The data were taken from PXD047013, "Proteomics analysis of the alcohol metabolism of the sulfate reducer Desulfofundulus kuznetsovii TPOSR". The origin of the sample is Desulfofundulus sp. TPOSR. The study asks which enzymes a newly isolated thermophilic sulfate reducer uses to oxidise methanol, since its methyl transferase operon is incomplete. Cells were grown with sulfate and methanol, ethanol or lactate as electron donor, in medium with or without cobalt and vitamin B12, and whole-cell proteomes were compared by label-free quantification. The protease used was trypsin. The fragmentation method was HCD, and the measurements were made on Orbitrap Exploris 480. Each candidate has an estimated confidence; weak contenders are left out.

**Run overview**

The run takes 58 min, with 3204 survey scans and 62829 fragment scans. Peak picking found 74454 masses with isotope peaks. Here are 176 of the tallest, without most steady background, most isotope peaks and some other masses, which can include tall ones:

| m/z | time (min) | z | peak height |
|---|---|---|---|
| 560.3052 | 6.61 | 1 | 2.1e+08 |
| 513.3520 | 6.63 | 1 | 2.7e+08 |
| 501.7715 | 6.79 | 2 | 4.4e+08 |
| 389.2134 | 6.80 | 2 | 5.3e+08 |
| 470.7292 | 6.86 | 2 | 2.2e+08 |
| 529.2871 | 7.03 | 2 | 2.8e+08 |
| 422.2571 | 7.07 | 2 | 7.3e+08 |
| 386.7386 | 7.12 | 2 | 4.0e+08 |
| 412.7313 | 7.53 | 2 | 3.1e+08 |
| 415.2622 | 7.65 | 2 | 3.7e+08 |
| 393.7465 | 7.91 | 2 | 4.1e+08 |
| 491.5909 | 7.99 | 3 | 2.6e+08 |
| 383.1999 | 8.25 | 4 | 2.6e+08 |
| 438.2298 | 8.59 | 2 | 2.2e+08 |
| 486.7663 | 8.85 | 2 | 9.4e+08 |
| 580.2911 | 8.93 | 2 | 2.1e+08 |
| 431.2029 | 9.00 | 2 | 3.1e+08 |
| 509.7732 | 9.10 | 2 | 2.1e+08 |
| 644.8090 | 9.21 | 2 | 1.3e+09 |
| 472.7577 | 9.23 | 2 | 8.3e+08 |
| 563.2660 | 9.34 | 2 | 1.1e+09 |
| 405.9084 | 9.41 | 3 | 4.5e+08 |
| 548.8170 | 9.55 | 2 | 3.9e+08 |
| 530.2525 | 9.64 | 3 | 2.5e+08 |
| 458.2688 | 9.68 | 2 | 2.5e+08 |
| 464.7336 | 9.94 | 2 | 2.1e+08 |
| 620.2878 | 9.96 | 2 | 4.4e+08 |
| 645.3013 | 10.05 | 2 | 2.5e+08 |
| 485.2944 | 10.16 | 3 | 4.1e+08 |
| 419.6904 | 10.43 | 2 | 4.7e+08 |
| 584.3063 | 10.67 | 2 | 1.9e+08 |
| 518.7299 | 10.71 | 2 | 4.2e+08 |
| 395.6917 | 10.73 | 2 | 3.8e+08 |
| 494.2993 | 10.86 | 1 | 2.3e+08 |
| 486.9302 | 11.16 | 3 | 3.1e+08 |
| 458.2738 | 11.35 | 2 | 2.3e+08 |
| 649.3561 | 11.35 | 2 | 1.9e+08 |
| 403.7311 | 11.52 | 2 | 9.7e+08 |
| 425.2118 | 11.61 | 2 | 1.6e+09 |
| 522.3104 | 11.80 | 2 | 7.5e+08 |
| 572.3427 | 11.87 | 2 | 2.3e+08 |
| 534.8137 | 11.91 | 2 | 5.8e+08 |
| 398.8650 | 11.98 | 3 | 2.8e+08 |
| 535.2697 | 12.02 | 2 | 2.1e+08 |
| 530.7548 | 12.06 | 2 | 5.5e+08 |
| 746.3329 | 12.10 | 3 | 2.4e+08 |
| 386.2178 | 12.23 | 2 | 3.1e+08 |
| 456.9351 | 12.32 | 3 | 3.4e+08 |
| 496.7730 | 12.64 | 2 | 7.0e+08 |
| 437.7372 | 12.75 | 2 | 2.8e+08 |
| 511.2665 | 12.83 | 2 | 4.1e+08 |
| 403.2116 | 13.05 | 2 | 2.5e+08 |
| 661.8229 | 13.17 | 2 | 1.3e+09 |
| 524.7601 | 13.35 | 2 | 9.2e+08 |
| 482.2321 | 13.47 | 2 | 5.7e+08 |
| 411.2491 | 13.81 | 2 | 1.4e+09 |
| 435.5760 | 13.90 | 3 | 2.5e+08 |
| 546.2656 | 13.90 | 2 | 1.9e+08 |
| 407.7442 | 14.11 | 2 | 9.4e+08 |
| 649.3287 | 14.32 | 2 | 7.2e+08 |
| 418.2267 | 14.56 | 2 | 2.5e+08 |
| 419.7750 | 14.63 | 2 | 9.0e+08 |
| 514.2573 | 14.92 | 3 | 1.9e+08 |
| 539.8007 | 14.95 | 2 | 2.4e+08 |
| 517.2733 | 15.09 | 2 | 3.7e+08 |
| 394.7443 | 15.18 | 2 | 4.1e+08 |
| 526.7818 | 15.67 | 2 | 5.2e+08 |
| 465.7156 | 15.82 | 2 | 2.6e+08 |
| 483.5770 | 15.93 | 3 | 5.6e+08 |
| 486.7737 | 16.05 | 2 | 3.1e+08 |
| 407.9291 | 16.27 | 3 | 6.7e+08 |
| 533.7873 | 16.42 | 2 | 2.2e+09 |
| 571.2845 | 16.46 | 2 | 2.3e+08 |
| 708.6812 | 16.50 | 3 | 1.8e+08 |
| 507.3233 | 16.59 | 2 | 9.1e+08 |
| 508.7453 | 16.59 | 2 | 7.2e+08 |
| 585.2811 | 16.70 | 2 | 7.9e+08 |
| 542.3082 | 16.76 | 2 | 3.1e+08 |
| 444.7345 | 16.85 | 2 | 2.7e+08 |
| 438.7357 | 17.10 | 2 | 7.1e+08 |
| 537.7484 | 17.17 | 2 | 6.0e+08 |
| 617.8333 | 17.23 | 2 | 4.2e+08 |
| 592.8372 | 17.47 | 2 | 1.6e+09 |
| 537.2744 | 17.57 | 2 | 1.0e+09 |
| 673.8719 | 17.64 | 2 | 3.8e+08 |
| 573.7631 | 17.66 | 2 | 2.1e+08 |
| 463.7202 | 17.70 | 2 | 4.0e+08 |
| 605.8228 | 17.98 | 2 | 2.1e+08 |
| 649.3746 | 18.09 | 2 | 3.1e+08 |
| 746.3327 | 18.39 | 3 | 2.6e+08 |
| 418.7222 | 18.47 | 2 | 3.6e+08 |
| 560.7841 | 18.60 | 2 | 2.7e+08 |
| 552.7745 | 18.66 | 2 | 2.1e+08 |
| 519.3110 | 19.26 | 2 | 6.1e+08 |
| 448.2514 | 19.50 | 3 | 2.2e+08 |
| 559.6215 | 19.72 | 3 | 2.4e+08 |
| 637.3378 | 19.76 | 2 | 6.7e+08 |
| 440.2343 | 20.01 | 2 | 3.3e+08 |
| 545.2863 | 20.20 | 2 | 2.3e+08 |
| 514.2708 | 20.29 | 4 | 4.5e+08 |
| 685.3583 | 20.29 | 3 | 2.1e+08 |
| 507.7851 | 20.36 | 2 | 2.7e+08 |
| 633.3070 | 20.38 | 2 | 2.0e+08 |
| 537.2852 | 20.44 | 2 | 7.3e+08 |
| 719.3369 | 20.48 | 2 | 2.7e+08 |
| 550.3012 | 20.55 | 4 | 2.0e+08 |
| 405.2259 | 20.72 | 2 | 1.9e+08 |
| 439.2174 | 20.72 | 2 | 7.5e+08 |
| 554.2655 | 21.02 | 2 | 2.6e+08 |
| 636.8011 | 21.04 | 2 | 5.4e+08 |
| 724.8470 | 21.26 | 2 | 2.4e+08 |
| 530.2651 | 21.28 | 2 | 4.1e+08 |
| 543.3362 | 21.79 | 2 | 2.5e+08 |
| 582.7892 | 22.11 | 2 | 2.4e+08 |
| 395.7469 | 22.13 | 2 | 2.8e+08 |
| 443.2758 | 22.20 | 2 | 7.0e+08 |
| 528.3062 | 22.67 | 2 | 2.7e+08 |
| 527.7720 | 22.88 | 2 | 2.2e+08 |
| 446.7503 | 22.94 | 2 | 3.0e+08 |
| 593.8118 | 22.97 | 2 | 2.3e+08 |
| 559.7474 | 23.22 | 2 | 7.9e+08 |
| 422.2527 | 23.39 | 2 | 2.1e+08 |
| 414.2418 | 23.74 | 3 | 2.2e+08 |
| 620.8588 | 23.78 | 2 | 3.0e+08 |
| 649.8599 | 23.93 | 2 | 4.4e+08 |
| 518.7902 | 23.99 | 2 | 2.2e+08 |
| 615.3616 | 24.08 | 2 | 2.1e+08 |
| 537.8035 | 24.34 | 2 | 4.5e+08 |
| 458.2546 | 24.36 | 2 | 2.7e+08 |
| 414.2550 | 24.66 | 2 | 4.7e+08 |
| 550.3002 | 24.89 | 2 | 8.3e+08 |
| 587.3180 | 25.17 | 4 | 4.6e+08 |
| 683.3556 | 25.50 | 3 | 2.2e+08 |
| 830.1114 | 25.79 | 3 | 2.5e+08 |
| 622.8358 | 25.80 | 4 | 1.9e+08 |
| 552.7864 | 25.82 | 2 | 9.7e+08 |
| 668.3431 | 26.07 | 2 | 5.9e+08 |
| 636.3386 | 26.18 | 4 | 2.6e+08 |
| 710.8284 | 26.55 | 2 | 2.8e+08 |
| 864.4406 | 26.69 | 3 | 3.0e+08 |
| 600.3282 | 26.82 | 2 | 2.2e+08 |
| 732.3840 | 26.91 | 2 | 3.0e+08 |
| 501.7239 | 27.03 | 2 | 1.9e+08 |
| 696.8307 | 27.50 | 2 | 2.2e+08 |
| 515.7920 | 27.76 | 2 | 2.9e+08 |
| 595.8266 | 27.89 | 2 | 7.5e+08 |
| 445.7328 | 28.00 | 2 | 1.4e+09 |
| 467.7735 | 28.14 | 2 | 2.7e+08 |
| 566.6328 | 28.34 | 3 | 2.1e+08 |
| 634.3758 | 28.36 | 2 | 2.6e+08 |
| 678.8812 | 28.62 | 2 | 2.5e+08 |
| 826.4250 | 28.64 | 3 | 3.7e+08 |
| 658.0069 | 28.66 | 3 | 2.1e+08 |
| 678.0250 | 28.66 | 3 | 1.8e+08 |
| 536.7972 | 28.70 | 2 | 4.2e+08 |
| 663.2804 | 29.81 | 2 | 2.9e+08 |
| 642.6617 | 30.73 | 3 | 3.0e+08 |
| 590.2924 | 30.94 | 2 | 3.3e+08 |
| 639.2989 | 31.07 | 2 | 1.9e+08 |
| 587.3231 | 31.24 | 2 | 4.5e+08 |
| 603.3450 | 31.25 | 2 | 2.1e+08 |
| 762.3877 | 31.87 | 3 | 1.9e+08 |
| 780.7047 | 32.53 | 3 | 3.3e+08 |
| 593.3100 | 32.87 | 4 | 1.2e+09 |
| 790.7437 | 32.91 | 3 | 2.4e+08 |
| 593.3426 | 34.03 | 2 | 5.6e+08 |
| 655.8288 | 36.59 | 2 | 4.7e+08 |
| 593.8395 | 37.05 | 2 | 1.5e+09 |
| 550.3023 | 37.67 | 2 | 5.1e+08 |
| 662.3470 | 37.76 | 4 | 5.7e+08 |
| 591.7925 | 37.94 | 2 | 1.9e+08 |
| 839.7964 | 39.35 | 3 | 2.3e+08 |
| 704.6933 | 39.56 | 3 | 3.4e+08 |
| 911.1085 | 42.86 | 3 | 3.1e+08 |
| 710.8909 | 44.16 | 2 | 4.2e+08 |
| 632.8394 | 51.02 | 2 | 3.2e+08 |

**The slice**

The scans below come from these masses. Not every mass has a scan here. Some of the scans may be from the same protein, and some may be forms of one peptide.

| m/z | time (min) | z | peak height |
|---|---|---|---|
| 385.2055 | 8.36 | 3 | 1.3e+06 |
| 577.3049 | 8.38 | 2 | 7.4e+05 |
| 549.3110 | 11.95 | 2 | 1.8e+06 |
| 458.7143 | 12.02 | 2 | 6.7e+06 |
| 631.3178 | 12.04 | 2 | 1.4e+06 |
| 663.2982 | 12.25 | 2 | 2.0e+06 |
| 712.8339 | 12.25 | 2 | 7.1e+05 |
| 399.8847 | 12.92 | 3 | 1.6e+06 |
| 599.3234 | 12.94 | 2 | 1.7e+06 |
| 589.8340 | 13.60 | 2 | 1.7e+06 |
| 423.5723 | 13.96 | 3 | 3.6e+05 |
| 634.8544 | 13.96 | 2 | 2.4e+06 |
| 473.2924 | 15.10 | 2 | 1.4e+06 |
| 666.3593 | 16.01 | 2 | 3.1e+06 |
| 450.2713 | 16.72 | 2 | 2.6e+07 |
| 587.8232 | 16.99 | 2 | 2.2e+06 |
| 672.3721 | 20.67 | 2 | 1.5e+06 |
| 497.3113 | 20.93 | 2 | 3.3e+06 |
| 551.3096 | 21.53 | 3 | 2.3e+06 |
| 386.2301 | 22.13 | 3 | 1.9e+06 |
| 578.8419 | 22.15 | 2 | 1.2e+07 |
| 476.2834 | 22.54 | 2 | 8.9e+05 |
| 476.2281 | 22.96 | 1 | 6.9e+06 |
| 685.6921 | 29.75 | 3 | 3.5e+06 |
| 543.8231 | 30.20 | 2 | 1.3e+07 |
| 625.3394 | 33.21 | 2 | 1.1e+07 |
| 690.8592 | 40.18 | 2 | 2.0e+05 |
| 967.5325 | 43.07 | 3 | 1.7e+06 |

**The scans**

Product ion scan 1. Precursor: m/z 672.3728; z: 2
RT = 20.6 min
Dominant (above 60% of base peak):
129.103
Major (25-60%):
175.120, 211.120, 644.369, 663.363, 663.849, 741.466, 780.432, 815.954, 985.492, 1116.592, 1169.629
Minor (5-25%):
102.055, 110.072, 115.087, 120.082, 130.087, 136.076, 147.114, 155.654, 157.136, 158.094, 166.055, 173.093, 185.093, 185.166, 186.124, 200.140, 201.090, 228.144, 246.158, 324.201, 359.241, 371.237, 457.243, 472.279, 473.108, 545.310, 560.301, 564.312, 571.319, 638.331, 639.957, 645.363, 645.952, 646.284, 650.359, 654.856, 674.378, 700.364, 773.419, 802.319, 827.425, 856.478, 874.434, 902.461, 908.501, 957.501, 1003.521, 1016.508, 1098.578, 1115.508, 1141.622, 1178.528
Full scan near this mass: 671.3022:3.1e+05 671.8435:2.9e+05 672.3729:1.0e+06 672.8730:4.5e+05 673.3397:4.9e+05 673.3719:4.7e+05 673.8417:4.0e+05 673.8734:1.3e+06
Identified fragments: 175.12 y(1) +R; 246.16 y(2) +A; 359.24 y(3) +L; 545.31 y(5) +GE; 644.37 y(6) +V; 773.42 y(7) +E; 902.46 y(8) +E; 1003.52 y(9) +T; 1116.59 y(10) +L; 228.14 b(2) +AR; 571.32 b(5) +LTE; 700.36 b(6) +E; 985.49 b(9) +VGE; 1098.58 b(10) +L; 1169.63 b(11) +A; 158.09 y(1)-NH3; 211.12 b(2)-NH3; 324.20 b(3)-NH3; 957.50 a(9); 1141.62 a(11); 663.36 p-H2O++; 663.85 p-NH3++; 102.06 immonium E
Putative peptide: ARLTEEVGELAR
Estimated probability: 99%

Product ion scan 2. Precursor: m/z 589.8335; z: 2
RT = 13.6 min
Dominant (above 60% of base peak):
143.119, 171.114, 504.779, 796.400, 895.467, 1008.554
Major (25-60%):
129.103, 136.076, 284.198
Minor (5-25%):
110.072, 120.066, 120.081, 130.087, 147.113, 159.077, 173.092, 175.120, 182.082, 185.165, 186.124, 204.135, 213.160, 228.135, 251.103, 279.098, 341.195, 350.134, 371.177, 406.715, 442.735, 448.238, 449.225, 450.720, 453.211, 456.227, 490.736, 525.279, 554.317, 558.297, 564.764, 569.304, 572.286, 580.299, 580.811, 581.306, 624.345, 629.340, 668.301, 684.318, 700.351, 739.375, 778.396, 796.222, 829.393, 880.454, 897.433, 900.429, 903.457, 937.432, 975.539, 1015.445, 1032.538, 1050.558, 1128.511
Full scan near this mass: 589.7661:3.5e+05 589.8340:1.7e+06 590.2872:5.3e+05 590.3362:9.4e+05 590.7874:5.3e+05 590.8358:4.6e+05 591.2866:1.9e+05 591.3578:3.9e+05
Identified fragments: 147.11 y(1) +K; 204.14 y(2) +G; 624.35 y(5) +RTY; 739.38 y(6) +D; 796.40 y(7) +G; 895.47 y(8) +V; 448.24 y(8)++; 1008.55 y(9) +L; 504.78 y(9)++; 554.32 y(10)++ +V; 171.11 b(2) +AV; 284.20 b(3) +L; 975.54 b(9); 129.10 y(1)-H2O; 130.09 y(1)-NH3; 186.12 y(2)-H2O; 778.40 y(7)-H2O; 143.12 a(2); 185.17 internal VL-CO; 213.16 internal VL; 136.08 immonium Y
Putative peptide: AVLVGDRTYGK
Estimated probability: 99%

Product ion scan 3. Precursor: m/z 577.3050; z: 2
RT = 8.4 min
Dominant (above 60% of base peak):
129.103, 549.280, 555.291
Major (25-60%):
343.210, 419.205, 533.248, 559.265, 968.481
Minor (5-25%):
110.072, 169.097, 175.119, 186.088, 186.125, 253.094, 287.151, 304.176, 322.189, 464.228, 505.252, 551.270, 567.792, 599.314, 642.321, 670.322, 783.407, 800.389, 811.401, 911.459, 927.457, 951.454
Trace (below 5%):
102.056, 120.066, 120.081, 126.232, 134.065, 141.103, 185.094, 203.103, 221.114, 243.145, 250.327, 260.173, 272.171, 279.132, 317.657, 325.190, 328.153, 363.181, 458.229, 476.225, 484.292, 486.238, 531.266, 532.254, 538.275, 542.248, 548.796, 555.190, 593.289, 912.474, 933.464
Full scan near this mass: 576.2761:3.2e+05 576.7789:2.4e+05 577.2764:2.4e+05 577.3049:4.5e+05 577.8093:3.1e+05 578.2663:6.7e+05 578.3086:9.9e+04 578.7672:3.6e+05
Identified fragments: 175.12 y(1) +R; 272.17 y(2) +P; 343.21 y(3) +A; 458.23 y(4) +D; 555.29 y(5) +P; 670.32 y(6) +D; 783.41 y(7) +I; 911.46 y(8) +Q; 968.48 y(9) +G; 548.80 y(10)++ +K; 186.13 b(2) +GK; 243.15 b(3) +G; 484.29 b(5) +QI; 599.31 b(6) +D; 811.40 b(8) +PD; 951.45 y(9)-NH3; 476.23 y(9)-NH3++; 169.10 b(2)-NH3
Putative peptide: GKGQIDPDAPR
Estimated probability: 99%

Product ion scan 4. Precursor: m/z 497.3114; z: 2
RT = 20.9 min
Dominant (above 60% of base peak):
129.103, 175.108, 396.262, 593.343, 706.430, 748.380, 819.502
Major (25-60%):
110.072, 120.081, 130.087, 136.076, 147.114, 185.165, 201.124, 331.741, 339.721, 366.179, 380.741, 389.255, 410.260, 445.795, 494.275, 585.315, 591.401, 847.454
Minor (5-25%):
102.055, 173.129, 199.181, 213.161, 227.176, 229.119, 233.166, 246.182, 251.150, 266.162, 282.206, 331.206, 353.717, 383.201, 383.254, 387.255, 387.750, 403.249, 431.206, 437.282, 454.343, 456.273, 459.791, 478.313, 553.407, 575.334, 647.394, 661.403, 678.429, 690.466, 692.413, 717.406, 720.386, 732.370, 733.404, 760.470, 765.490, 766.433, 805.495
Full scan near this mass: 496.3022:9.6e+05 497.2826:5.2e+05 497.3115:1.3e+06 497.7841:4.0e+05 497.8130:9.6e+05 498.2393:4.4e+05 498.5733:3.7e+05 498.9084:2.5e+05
Identified fragments: 175.11 y(2) +VG; 383.25 y(7)++; 229.12 b(2) +DI; 366.18 b(3) +H; 494.28 b(4) +K; 593.34 b(5) +V; 706.43 b(6) +I; 353.72 b(6)++; 410.26 b(7)++ +L; 459.79 b(8)++ +V; 575.33 b(5)-H2O; 201.12 a(2); 678.43 a(6); 454.34 internal KVIL; 478.31 internal IHKV; 110.07 immonium H
Putative peptide: DIHKVILVG
Estimated probability: 85%
Also possible: DIHKVLLVG (confidence 15%)

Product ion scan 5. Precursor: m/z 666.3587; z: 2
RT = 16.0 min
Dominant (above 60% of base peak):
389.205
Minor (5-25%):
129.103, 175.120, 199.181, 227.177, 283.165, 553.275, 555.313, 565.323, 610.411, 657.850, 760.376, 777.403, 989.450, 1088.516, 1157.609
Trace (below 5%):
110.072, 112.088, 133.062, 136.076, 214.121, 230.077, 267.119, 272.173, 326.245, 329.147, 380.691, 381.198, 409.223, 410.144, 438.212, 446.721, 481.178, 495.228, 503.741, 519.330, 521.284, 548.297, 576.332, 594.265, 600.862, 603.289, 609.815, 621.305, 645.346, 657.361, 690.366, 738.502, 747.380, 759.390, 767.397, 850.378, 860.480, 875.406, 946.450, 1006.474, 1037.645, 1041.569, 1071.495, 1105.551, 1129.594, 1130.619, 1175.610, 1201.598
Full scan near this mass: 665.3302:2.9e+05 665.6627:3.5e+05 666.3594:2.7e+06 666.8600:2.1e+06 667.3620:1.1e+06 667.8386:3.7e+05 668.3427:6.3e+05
Identified fragments: 175.12 y(1) +R; 409.22 y(3) +AY; 565.32 y(4) +R; 777.40 y(6) +PD; 389.21 y(6)++; 446.72 y(7)++ +D; 1006.47 y(8) +N; 503.74 y(8)++; 1105.55 y(9) +V; 553.28 y(9)++; 609.82 y(10)++ +I; 227.18 b(2) +LI; 326.25 b(3) +V; 555.31 b(5) +ND; 767.40 b(7) +PD; 1157.61 b(10) +RAY; 548.30 y(4)-NH3; 759.39 y(6)-H2O; 760.38 y(6)-NH3; 380.69 y(6)-NH3++; 875.41 y(7)-NH3; 989.45 y(8)-NH3; 495.23 y(8)-NH3++; 1088.52 y(9)-NH3; 1201.60 y(10)-NH3; 199.18 a(2); 657.36 p-H2O++; 657.85 p-NH3++; 214.12 internal VN; 230.08 internal ND; 329.15 internal VND; 603.29 internal PDRAY; 112.09 immonium R-NH3; 136.08 immonium Y
Putative peptide: LIVNDPDRAYR
Estimated probability: 99%

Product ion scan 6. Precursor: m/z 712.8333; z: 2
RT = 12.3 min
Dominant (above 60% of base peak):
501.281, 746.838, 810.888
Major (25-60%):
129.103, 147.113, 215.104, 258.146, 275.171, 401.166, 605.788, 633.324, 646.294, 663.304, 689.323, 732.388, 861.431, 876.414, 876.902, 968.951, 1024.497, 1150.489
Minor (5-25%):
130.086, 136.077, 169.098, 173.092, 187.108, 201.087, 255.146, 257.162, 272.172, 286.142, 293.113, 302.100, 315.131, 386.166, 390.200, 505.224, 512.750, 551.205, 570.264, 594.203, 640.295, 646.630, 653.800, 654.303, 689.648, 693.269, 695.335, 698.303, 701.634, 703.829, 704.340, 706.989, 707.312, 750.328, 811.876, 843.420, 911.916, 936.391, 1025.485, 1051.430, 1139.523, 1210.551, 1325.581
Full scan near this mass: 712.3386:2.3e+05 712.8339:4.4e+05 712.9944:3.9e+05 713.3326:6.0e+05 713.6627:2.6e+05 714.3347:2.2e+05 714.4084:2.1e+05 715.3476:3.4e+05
Identified fragments: 147.11 y(1) +K; 275.17 y(2) +Q; 390.20 y(3) +D; 505.22 y(4) +D; 633.32 y(5) +K; 732.39 y(6) +V; 861.43 y(7) +E; 1024.50 y(8) +Y; 512.75 y(8)++; 1139.52 y(9) +D; 570.26 y(9)++; 1210.55 y(10) +A; 605.79 y(10)++; 1325.58 y(11) +D; 663.30 y(11)++; 215.10 b(2) +VD; 286.14 b(3) +A; 401.17 b(4) +D; 693.27 b(6) +YE; 1150.49 b(10); 129.10 y(1)-H2O; 130.09 y(1)-NH3; 257.16 y(2)-H2O; 843.42 y(7)-H2O; 654.30 y(11)-H2O++; 187.11 a(2); 258.15 a(3); 703.83 p-H2O++; 293.11 internal YE; 302.10 internal DAD; 136.08 immonium Y
Putative peptide: VDADYEVKDDQK
Estimated probability: 99%

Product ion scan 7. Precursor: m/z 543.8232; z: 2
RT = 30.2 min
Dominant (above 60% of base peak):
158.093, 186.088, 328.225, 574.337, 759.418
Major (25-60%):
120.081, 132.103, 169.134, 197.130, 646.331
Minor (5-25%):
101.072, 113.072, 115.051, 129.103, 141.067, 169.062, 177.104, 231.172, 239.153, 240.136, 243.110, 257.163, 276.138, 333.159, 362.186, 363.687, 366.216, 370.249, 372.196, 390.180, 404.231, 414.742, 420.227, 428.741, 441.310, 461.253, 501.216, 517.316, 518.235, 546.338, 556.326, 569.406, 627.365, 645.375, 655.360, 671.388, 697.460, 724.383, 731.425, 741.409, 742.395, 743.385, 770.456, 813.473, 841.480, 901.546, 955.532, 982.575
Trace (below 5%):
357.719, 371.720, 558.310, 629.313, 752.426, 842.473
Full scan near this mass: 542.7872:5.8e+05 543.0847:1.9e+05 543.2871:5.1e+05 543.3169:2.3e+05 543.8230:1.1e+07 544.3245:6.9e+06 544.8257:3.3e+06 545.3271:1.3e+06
Identified fragments: 132.10 y(1) +L; 231.17 y(2) +V; 328.23 y(3) +P; 441.31 y(4) +I; 569.41 y(5) +K; 697.46 y(6) +Q; 901.55 y(8) +GF; 186.09 b(2) +NA; 243.11 b(3) +G; 390.18 b(4) +F; 518.24 b(5) +Q; 646.33 b(6) +K; 759.42 b(7) +I; 428.74 b(8)++ +P; 955.53 b(9) +V; 169.06 b(2)-NH3; 501.22 b(5)-NH3; 629.31 b(6)-NH3; 741.41 b(7)-H2O; 742.40 b(7)-NH3; 420.23 b(8)-NH3++; 158.09 a(2); 362.19 a(4); 731.43 a(7); 169.13 internal PV-CO; 197.13 internal PV; 257.16 internal QK; 276.14 internal FQ; 333.16 internal GFQ; 370.25 internal QKI; 404.23 internal FQK; 461.25 internal GFQK; 517.32 internal FQKI; 101.07 immonium Q; 120.08 immonium F
Putative peptide: NAGFQKIPVL
Estimated probability: 99%

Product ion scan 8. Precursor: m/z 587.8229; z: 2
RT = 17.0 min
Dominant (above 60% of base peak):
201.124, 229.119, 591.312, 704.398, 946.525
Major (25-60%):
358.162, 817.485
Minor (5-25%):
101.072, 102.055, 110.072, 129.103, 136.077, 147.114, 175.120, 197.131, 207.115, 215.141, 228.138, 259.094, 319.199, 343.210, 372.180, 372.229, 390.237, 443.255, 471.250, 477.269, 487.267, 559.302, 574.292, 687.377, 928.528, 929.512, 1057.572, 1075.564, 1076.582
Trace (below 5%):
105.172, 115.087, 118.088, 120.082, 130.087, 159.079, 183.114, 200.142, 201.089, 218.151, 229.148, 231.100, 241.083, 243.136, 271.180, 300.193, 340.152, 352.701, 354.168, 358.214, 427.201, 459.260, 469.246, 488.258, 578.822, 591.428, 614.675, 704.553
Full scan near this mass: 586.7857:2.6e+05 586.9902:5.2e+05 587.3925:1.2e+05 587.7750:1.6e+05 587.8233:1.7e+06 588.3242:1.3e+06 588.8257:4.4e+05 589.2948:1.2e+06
Identified fragments: 147.11 y(1) +K; 218.15 y(2) +A; 319.20 y(3) +T; 390.24 y(4) +A; 477.27 y(5) +S; 591.31 y(6) +N; 704.40 y(7) +L; 352.70 y(7)++; 817.49 y(8) +I; 946.53 y(9) +E; 1075.56 y(10) +E; 229.12 b(2) +VE; 358.16 b(3) +E; 471.25 b(4) +I; 129.10 y(1)-H2O; 130.09 y(1)-NH3; 200.14 y(2)-H2O; 372.23 y(4)-H2O; 459.26 y(5)-H2O; 574.29 y(6)-NH3; 687.38 y(7)-NH3; 340.15 b(3)-H2O; 201.12 a(2); 443.26 a(4); 578.82 p-H2O++; 159.08 internal SA; 215.14 internal EI-CO; 228.14 internal LN; 231.10 internal EE-CO; 241.08 internal EE-H2O; 243.14 internal EI; 259.09 internal EE; 354.17 internal EEI-H2O; 372.18 internal EEI; 102.06 immonium E
Putative peptide: VEEILNSATAK
Estimated probability: 99%

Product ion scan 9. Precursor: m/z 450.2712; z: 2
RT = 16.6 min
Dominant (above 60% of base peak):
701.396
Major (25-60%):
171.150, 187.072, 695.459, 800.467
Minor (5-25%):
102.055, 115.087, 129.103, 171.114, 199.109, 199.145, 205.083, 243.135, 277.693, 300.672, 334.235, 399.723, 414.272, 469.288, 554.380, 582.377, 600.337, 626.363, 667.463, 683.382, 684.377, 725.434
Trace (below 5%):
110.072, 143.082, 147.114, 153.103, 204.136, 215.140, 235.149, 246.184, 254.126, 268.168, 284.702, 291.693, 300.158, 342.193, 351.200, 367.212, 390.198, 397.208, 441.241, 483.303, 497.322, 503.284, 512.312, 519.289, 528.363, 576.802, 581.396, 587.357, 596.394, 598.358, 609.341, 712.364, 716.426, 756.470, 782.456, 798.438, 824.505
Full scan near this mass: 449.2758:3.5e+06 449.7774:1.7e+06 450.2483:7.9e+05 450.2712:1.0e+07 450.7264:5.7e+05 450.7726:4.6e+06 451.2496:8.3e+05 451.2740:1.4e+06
Identified fragments: 205.08 y(2) +EG; 587.36 y(5) +RIL; 701.40 y(6) +N; 351.20 y(6)++; 800.47 y(7) +V; 199.15 b(2) +VV; 469.29 b(4) +NR; 235.15 b(4)++; 582.38 b(5) +I; 291.69 b(5)++; 695.46 b(6) +L; 824.51 b(7) +E; 187.07 y(2)-H2O; 300.16 y(3)-H2O; 683.38 y(6)-H2O; 684.38 y(6)-NH3; 342.19 y(6)-H2O++; 782.46 y(7)-H2O; 171.15 a(2); 554.38 a(5); 667.46 a(6); 215.14 internal LE-CO; 243.14 internal LE; 483.30 internal VNRI; 497.32 internal NRIL; 102.06 immonium E
Putative peptide: VVNRILEG
Estimated probability: 99%

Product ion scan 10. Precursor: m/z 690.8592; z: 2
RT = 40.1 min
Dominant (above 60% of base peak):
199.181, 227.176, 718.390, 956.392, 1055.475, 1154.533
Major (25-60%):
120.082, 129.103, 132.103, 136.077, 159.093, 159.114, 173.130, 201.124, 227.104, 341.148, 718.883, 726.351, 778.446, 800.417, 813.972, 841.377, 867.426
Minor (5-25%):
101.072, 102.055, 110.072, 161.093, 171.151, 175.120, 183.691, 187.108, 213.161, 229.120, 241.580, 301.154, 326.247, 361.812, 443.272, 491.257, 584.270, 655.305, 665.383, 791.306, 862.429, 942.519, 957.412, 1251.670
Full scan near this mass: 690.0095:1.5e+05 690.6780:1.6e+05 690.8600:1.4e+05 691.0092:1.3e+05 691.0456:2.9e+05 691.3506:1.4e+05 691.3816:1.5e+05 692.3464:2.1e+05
Identified fragments: 584.27 y(4); 655.31 y(5) +A; 726.35 y(6) +A; 841.38 y(7) +D; 956.39 y(8) +D; 1055.48 y(9) +V; 1154.53 y(10) +V; 227.18 b(2) +IL; 326.25 b(3) +V; 199.18 a(2); 120.08 immonium F
Putative peptide: ILVVDDAAFMRM
Estimated probability: 99%

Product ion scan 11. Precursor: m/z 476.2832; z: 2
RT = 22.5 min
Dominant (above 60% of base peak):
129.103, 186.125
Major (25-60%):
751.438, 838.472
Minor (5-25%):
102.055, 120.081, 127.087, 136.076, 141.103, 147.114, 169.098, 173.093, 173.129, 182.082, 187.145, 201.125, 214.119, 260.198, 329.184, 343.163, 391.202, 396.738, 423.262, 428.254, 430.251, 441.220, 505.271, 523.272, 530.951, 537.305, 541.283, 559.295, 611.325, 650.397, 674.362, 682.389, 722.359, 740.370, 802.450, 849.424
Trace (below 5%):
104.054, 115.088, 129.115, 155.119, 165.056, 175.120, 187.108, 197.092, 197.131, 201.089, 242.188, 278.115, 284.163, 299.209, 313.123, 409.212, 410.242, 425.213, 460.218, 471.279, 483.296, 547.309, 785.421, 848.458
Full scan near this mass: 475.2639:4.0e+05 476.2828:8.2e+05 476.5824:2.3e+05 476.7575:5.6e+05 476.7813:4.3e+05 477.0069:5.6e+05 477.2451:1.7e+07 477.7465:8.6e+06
Identified fragments: 147.11 y(1) +K; 260.20 y(2) +L; 423.26 y(3) +Y; 537.31 y(4) +N; 650.40 y(5) +I; 751.44 y(6) +T; 838.47 y(7) +S; 201.13 b(2) +LS; 129.10 y(1)-H2O; 242.19 y(2)-H2O; 284.16 b(3)-H2O; 674.36 b(6)-H2O; 173.13 a(2); 329.18 internal TIN; 391.20 internal INY; 136.08 immonium Y
Putative peptide: LSTINYLK
Estimated probability: 99%

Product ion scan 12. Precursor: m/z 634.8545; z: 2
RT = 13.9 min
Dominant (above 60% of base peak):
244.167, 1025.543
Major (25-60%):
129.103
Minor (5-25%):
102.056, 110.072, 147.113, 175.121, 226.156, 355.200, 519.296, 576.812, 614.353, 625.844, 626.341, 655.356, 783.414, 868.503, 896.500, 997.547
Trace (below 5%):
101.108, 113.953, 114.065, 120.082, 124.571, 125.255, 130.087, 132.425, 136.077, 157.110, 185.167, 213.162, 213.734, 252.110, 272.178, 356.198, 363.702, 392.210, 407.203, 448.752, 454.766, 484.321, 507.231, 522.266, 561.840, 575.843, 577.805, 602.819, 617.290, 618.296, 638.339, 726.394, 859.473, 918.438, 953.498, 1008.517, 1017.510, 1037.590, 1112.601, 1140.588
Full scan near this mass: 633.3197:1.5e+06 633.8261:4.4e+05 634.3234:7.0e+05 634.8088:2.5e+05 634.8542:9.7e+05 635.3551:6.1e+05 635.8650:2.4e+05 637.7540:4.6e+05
Identified fragments: 147.11 y(1) +K; 244.17 y(2) +P; 614.35 y(6); 1112.60 y(11); 655.36 b(6); 726.39 b(7) +A; 363.70 b(7)++; 783.41 b(8) +G; 392.21 b(8)++; 896.50 b(9) +L; 448.75 b(9)++; 1025.54 b(10) +E; 129.10 y(1)-H2O; 130.09 y(1)-NH3; 226.16 y(2)-H2O; 355.20 y(3)-H2O; 1008.52 b(10)-NH3; 868.50 a(9); 997.55 a(10); 625.84 p-H2O++; 626.34 p-NH3++; 101.11 immonium K; 102.06 immonium E
Putative peptide: RQALADAGLEPK
Estimated probability: 99%

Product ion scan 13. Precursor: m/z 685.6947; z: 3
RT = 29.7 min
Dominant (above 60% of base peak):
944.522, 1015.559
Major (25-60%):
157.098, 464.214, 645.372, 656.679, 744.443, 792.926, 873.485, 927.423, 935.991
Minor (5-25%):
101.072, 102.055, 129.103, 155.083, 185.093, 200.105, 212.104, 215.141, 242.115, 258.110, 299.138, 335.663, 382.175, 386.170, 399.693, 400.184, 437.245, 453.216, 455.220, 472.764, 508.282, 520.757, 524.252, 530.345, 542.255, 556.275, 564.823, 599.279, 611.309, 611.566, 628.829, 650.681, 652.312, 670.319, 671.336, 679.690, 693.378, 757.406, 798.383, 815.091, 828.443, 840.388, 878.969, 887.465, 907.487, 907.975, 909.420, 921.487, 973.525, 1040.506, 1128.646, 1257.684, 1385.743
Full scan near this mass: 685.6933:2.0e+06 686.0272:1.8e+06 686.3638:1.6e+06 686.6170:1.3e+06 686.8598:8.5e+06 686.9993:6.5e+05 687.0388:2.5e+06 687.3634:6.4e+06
Identified fragments: 530.35 y(4); 645.37 y(5) +D; 744.44 y(6) +V; 873.49 y(7) +E; 437.25 y(7)++; 944.52 y(8) +A; 472.76 y(8)++; 1015.56 y(9) +A; 508.28 y(9)++; 1128.65 y(10) +I; 564.82 y(10)++; 1257.68 y(11) +E; 1385.74 y(12) +Q; 693.38 y(12)++; 757.41 y(14)++ +GA; 792.93 y(15)++ +A; 828.44 y(16)++ +A; 878.97 y(17)++ +T; 907.49 y(18)++ +G; 935.99 y(19)++ +G; 656.68 y(20)+++ +P; 185.09 b(2) +SP; 242.12 b(3) +G; 299.14 b(4) +G; 400.18 b(5) +T; 542.26 b(7) +AA; 599.28 b(8) +G; 670.32 b(9) +A; 798.38 b(10) +Q; 927.42 b(11) +E; 1040.51 b(12) +I; 129.10 y(1)-H2O; 382.18 b(5)-H2O; 453.22 b(6)-H2O; 524.25 b(7)-H2O; 652.31 b(9)-H2O; 909.42 b(11)-H2O; 157.10 a(2); 679.69 p-H2O+++; 155.08 internal PG; 200.11 internal AQ; 212.10 internal PGG; 258.11 internal QE; 386.17 internal GAQE; 101.07 immonium Q; 102.06 immonium E
Putative peptide: SPGGTAAGAQEIAAEVDNLRK
Estimated probability: 80%
Also possible: PSGGTAAGAQEIAAEVDNLRK (confidence 10%)

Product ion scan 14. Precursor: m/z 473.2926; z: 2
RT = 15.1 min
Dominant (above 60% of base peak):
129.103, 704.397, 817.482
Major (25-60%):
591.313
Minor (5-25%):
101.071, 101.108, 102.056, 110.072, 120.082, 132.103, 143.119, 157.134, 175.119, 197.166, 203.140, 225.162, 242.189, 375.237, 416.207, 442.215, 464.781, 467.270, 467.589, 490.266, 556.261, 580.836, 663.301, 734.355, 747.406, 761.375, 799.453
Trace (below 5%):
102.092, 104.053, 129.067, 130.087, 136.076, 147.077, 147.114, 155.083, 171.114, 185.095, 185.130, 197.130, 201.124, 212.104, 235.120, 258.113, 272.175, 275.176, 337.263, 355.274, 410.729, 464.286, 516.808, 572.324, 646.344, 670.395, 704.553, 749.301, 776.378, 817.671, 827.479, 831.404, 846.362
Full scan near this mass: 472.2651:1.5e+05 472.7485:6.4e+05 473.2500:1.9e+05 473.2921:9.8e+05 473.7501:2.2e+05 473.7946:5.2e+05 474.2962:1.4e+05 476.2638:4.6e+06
Identified fragments: 175.12 y(1) +R; 375.24 y(3) +SI; 490.27 y(4) +D; 591.31 y(5) +T; 704.40 y(6) +L; 817.48 y(7) +L; 242.19 b(2) +KL; 355.27 b(3) +L; 225.16 b(2)-NH3; 337.26 b(3)-H2O; 101.11 a(1); 464.29 p-H2O++; 464.78 p-NH3++; 201.12 internal SI
Putative peptide: KLLTDSIR
Estimated probability: 99%

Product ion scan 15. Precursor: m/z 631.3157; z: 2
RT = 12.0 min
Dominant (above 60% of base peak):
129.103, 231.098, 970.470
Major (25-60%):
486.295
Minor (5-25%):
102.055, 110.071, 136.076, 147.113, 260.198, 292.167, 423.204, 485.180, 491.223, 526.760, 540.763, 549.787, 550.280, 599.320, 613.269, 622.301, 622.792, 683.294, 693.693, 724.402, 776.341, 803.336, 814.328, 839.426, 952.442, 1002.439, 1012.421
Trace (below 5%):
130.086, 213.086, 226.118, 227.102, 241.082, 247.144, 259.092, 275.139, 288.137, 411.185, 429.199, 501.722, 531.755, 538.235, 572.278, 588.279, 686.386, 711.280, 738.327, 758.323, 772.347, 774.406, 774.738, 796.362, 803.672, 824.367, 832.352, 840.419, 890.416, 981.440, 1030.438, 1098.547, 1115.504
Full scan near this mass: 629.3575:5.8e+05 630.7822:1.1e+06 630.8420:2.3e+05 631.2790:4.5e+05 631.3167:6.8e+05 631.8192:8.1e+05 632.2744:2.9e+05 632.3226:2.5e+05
Identified fragments: 147.11 y(1) +K; 260.20 y(2) +I; 486.30 y(4) +PE; 724.40 y(6) +TH; 839.43 y(7) +D; 970.47 y(8) +M; 549.79 y(9)++ +K; 292.17 b(2) +YK; 423.20 b(3) +M; 538.24 b(4) +D; 776.34 b(6) +TH; 1002.44 b(8) +PE; 501.72 b(8)++; 129.10 y(1)-H2O; 130.09 y(1)-NH3; 275.14 b(2)-NH3; 758.32 b(6)-H2O; 227.10 internal PE; 485.18 internal MDTH; 102.06 immonium E; 110.07 immonium H; 136.08 immonium Y
Putative peptide: YKMDTHPEIK
Estimated probability: 90%

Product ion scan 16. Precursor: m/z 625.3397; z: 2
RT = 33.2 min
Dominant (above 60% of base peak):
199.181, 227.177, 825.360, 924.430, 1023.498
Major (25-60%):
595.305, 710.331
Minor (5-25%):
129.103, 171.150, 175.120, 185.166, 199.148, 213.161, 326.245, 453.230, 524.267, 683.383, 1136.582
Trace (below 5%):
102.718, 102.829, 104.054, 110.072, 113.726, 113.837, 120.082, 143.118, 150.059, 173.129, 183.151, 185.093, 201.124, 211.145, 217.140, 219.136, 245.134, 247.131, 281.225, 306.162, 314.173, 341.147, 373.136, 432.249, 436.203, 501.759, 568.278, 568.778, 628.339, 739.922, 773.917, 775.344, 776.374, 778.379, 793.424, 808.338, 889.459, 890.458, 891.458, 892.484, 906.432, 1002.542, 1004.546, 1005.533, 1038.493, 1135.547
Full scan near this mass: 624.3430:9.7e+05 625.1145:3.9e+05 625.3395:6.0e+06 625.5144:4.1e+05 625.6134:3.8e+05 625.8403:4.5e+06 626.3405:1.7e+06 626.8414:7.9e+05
Against scan 10, this peptide measures about 131.04 Da lighter. Shared peaks include that scan's b(2) and b(3). Shifted by that mass: scan 10's y(4) to 453.23 (y(3) here), y(5) to 524.27 (y(4) here), y(6) to 595.31 (y(5) here), y(7) to 710.33 (y(6) here), y(8) to 825.36 (y(7) here).
Identified fragments: 175.12 y(1) +R; 306.16 y(2) +M; 453.23 y(3) +F; 524.27 y(4) +A; 595.31 y(5) +A; 710.33 y(6) +D; 825.36 y(7) +D; 924.43 y(8) +V; 1023.50 y(9) +V; 1136.58 y(10) +L; 227.18 b(2) +IL; 326.25 b(3) +V; 436.20 y(3)-NH3; 808.34 y(7)-NH3; 199.18 a(2); 185.17 internal LV-CO; 213.16 internal LV; 314.17 internal VVD; 373.14 internal DDAA; 104.05 immonium M; 120.08 immonium F
Putative peptide: ILVVDDAAFMR
Estimated probability: 99%

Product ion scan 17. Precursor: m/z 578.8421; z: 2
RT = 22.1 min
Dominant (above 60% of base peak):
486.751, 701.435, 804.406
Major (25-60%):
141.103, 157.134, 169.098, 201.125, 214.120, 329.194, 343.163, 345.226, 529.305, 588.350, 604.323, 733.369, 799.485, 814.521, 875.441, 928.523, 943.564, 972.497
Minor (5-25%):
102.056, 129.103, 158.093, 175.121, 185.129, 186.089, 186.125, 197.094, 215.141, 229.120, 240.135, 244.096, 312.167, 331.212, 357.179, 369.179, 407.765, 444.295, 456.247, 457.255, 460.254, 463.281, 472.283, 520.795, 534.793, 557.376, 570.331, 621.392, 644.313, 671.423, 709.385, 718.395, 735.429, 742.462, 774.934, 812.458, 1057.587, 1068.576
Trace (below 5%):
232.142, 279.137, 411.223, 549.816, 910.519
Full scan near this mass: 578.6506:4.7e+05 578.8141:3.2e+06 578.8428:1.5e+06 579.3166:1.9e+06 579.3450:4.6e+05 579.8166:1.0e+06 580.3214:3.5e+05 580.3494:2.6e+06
Identified fragments: 175.12 y(1) +R; 232.14 y(2) +G; 345.23 y(3) +I; 460.25 y(4) +D; 588.35 y(5) +K; 701.44 y(6) +L; 814.52 y(7) +I; 407.77 y(7)++; 943.56 y(8) +E; 472.28 y(8)++; 529.31 y(9)++ +N; 214.12 b(2) +VN; 343.16 b(3) +E; 456.25 b(4) +I; 812.46 b(7) +LKD; 158.09 y(1)-NH3; 463.28 y(8)-H2O++; 520.80 y(9)-NH3++; 197.09 b(2)-NH3; 186.13 a(2); 570.33 p-NH3++; 357.18 internal NEI; 102.06 immonium E
Putative peptide: VNEILKDIGR
Estimated probability: 99%

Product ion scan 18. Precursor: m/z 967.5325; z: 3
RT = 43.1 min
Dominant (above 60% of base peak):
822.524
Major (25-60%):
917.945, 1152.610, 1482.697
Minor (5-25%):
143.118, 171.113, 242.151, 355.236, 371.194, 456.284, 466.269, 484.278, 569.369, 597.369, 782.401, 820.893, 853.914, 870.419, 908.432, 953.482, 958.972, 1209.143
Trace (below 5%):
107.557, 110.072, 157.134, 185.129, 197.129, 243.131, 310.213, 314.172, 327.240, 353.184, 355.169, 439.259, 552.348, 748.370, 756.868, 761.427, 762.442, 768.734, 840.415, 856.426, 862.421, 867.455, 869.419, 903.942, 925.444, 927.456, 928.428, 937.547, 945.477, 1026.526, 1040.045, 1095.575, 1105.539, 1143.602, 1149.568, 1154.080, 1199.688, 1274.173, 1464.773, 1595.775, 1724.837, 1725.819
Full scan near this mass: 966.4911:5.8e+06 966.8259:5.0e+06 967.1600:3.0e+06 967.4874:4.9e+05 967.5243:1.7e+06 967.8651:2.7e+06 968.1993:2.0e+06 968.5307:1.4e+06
Identified fragments: 569.37 y(6); 822.52 y(8) +PR; 937.55 y(9) +D; 1199.69 y(11) +YV; 171.11 b(2) +GL; 242.15 b(3) +A; 355.24 b(4) +L; 484.28 b(5) +E; 597.37 b(6) +L; 1040.05 b(19)++; 1095.58 y(20)-NH3++; 466.27 b(5)-H2O; 143.12 a(2); 327.24 a(4); 456.28 a(5); 157.13 internal LA-CO; 185.13 internal LA; 314.17 internal ALE; 110.07 immonium H
Putative peptide: GLALELPQESLGLDKHYVDPRPLLVGA
Estimated probability: 90%

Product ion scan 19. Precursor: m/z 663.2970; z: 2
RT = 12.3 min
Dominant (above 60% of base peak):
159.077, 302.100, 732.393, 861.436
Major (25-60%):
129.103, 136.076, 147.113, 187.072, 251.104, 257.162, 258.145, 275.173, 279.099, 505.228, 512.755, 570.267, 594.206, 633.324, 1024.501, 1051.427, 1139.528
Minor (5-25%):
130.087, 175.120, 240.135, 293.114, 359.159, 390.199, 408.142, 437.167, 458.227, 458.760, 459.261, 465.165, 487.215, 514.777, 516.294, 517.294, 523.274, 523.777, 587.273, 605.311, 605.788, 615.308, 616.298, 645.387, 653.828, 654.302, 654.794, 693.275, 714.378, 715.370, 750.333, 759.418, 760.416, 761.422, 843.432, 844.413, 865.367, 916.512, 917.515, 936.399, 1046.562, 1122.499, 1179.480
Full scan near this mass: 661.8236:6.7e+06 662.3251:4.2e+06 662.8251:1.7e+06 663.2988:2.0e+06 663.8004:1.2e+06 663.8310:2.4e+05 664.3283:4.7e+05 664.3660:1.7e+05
Relative to scan 6, this peptide measures about 99.07 Da lighter. The two peak together, so the shorter may have broken off the longer in the ion source. The peaks in common include that scan's y(5), y(6), y(7), y(8), y(8)++, y(9), y(9)++ and y(10)++. Moved by the same mass: that scan's b(3) to 187.07 (b(2) here), b(4) to 302.10 (b(3) here), b(6) to 594.21 (b(5) here), b(10) to 1051.43 (b(9) here).
Identified fragments: 147.11 y(1) +K; 275.17 y(2) +Q; 390.20 y(3) +D; 505.23 y(4) +D; 633.32 y(5) +K; 732.39 y(6) +V; 861.44 y(7) +E; 1024.50 y(8) +Y; 512.76 y(8)++; 1139.53 y(9) +D; 570.27 y(9)++; 605.79 y(10)++ +A; 187.07 b(2) +DA; 302.10 b(3) +D; 465.17 b(4) +Y; 594.21 b(5) +E; 693.28 b(6) +V; 936.40 b(8) +KD; 1051.43 b(9) +D; 1179.48 b(10) +Q; 129.10 y(1)-H2O; 130.09 y(1)-NH3; 257.16 y(2)-H2O; 258.15 y(2)-NH3; 487.22 y(4)-H2O; 615.31 y(5)-H2O; 616.30 y(5)-NH3; 714.38 y(6)-H2O; 715.37 y(6)-NH3; 843.43 y(7)-H2O; 844.41 y(7)-NH3; 1122.50 y(9)-NH3; 159.08 a(2); 437.17 a(4); 251.10 internal DY-CO; 279.10 internal DY; 293.11 internal YE; 359.16 internal KDD; 408.14 internal DYE; 458.23 internal VKDD; 136.08 immonium Y
Putative peptide: DADYEVKDDQK
Estimated probability: 99%

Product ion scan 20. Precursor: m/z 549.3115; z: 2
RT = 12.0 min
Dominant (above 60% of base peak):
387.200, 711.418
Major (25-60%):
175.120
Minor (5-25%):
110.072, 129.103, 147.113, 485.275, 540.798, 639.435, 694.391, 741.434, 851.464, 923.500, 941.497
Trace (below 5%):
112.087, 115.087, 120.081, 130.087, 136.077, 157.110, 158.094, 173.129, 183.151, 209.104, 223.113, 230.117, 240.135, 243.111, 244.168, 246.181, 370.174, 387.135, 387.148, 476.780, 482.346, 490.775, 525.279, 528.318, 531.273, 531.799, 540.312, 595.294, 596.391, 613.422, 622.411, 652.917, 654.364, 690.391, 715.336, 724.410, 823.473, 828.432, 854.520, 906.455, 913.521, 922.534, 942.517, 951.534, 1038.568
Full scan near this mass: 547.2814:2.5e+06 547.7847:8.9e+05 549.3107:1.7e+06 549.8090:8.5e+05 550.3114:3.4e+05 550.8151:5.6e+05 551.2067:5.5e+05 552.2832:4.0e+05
Identified fragments: 175.12 y(1) +R; 387.20 y(3) +PD; 715.34 y(6) +VND; 828.43 y(7) +I; 482.35 b(4); 596.39 b(5) +N; 711.42 b(6) +D; 923.50 b(8) +PD; 157.11 y(1)-H2O; 158.09 y(1)-NH3; 370.17 y(3)-NH3; 694.39 b(6)-NH3; 540.80 p-NH3++; 112.09 immonium R-NH3
Putative peptide: RLIVNDPDR
Estimated probability: 99%

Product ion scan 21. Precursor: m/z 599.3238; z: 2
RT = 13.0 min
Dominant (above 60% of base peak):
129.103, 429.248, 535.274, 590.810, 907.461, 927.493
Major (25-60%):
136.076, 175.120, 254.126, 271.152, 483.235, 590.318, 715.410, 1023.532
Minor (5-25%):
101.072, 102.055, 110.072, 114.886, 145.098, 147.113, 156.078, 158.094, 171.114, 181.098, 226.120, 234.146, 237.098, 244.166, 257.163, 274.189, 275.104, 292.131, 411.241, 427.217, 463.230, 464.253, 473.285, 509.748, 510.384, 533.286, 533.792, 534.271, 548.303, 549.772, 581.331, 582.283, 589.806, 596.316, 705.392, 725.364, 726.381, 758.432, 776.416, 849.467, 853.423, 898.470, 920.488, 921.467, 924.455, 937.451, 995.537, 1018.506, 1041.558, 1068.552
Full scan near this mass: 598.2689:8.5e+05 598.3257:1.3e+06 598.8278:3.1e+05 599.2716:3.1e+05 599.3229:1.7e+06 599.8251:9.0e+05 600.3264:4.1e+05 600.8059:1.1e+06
Identified fragments: 175.12 y(1) +R; 274.19 y(2) +V; 473.29 y(4) +QA; 715.41 y(6) +LE; 927.49 y(8) +PD; 464.25 y(8)++; 271.15 b(2) +NR; 483.24 b(4) +PD; 596.32 b(5) +L; 725.36 b(6) +E; 853.42 b(7) +Q; 427.22 b(7)++; 924.46 b(8) +A; 1023.53 b(9) +V; 158.09 y(1)-NH3; 257.16 y(2)-NH3; 533.79 y(9)-NH3++; 254.13 b(2)-NH3; 995.54 a(9); 590.32 p-H2O++; 590.81 p-NH3++; 171.11 internal AV; 101.07 immonium Q; 102.06 immonium E
Putative peptide: NRPDLEQAVR
Estimated probability: 99%

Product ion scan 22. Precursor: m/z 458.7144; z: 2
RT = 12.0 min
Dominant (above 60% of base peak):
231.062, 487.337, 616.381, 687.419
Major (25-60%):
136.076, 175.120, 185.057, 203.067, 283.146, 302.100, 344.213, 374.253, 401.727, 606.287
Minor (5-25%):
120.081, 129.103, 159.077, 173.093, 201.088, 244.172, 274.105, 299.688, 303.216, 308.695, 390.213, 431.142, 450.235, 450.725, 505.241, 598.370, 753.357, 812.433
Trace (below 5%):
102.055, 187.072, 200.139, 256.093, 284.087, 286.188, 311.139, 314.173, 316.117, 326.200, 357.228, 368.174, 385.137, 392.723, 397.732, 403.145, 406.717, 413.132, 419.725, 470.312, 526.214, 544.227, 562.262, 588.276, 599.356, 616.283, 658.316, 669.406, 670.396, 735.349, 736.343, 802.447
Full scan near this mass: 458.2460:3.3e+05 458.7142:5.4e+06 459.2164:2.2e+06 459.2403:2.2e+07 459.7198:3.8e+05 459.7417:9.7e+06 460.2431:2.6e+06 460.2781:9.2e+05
Identified fragments: 175.12 y(1) +R; 390.21 y(3) +SQ; 505.24 y(4) +D; 606.29 y(5) +T; 753.36 y(6) +F; 311.14 b(2) +YF; 588.28 y(5)-H2O; 735.35 y(6)-H2O; 368.17 y(6)-H2O++; 283.15 a(2); 120.08 immonium F; 136.08 immonium Y
Putative peptide: YFTDSQR
Estimated probability: 98%

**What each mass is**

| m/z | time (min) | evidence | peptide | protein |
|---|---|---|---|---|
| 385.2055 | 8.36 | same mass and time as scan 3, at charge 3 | GKGQIDPDAPR | Probable membrane transporter protein (A0A1M6AHI6) |
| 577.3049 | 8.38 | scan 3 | GKGQIDPDAPR | Probable membrane transporter protein (A0A1M6AHI6) |
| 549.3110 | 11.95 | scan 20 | RLIVNDPDR | Uncharacterized conserved protein, contains tandem ACT domains (A0A1M6KRE1) |
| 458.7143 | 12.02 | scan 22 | YFTDSQR | dnaK |
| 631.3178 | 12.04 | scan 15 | YKMDTHPEIK | Heterodisulfide reductase subunit B (A0A1M6DMQ0) |
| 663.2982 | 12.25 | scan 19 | DADYEVKDDQK | dnaK |
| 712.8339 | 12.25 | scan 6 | VDADYEVKDDQK | dnaK |
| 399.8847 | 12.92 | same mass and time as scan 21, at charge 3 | NRPDLEQAVR | Heterodisulfide reductase subunit B (A0A1M6DMQ0) |
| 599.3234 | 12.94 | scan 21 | NRPDLEQAVR | Heterodisulfide reductase subunit B (A0A1M6DMQ0) |
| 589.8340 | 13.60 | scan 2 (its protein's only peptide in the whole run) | AVLVGDRTYGK | Carboxyl-terminal processing protease (A0A1M6FAD3) (rests on one peptide) |
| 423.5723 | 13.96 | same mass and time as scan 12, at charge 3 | RQALADAGLEPK | dnaK |
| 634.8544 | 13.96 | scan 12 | RQALADAGLEPK | dnaK |
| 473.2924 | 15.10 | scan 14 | KLLTDSIR | Probable membrane transporter protein (A0A1M6AHI6) |
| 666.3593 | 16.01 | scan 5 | LIVNDPDRAYR | Uncharacterized conserved protein, contains tandem ACT domains (A0A1M6KRE1) |
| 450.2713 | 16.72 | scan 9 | VVNRILEG | Heterodisulfide reductase subunit B (A0A1M6DMQ0) |
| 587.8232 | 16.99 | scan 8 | VEEILNSATAK | Heterodisulfide reductase subunit B (A0A1M6L8S5) |
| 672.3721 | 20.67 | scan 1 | ARLTEEVGELAR | NTP pyrophosphatase, house-cleaning of non-canonical NTPs (A0A1M6IWJ7) |
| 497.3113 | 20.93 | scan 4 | DIHKVILVG | dnaK |
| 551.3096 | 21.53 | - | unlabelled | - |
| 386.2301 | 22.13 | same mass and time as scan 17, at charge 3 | VNEILKDIGR | Heterodisulfide reductase subunit B (A0A1M6DMQ0) |
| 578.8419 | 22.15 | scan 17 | VNEILKDIGR | Heterodisulfide reductase subunit B (A0A1M6DMQ0) |
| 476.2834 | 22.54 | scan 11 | LSTINYLK | Probable membrane transporter protein (A0A1M6AHI6) |
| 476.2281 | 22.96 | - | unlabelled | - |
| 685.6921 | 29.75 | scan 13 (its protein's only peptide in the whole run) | SPGGTAAGAQEIAAEVDNLRK (uncertain) | Protease-4 (A0A1M6KBX2), if the peptide is right (rests on one peptide) |
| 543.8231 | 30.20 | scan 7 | NAGFQKIPVL | Heterodisulfide reductase subunit B (A0A1M6L8S5) |
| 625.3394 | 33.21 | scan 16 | ILVVDDAAFMR | Stage 0 sporulation protein A homolog (A0A6N7IQF2) |
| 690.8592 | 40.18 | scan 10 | ILVVDDAAFMRM | Stage 0 sporulation protein A homolog (A0A6N7IQF2) |
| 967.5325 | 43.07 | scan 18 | GLALELPQESLGLDKHYVDPRPLLVGA | Heterodisulfide reductase subunit B (A0A1M6L8S5) |

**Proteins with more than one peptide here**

- Scans 3, 11 and 14: 3 peptides of Probable membrane transporter protein (SAMN02745219_00146, A0A1M6AHI6, Desulfofundulus thermosubterraneus). These scans cover residues 65-75, 139-146 and 159-166 of its 403 residues.
- Scans 4, 6, 12, 19 and 22: 5 peptides of Chaperone protein DnaK (dnaK, A0A1M6AB49, Desulfofundulus thermosubterraneus). These scans cover residues 121-127, 292-312 and 597-608 of its 608 residues.
- Scans 5 and 20: 2 peptides of Uncharacterized conserved protein, contains tandem ACT domains (SAMN02745219_02954, A0A1M6KRE1, Desulfofundulus thermosubterraneus). These scans cover residues 46-57 of its 143 residues.
- Scans 7, 8 and 18: 3 peptides of Heterodisulfide reductase subunit B (SAMN02745219_03087, A0A1M6L8S5, Desulfofundulus thermosubterraneus). These scans cover residues 208-218, 245-254 and 261-287 of its 287 residues.
- Scans 9, 15, 17 and 21: 4 peptides of Heterodisulfide reductase subunit B (SAMN02745219_00973, A0A1M6DMQ0, Desulfofundulus thermosubterraneus). These scans cover residues 14-23, 90-99, 102-111 and 289-296 of its 296 residues.
- Scans 10 and 16: 2 peptides of Stage 0 sporulation protein A homolog (GFC01_03850, A0A6N7IQF2, Desulfofundulus thermobenzoicus). These scans cover residues 5-16 of its 125 residues.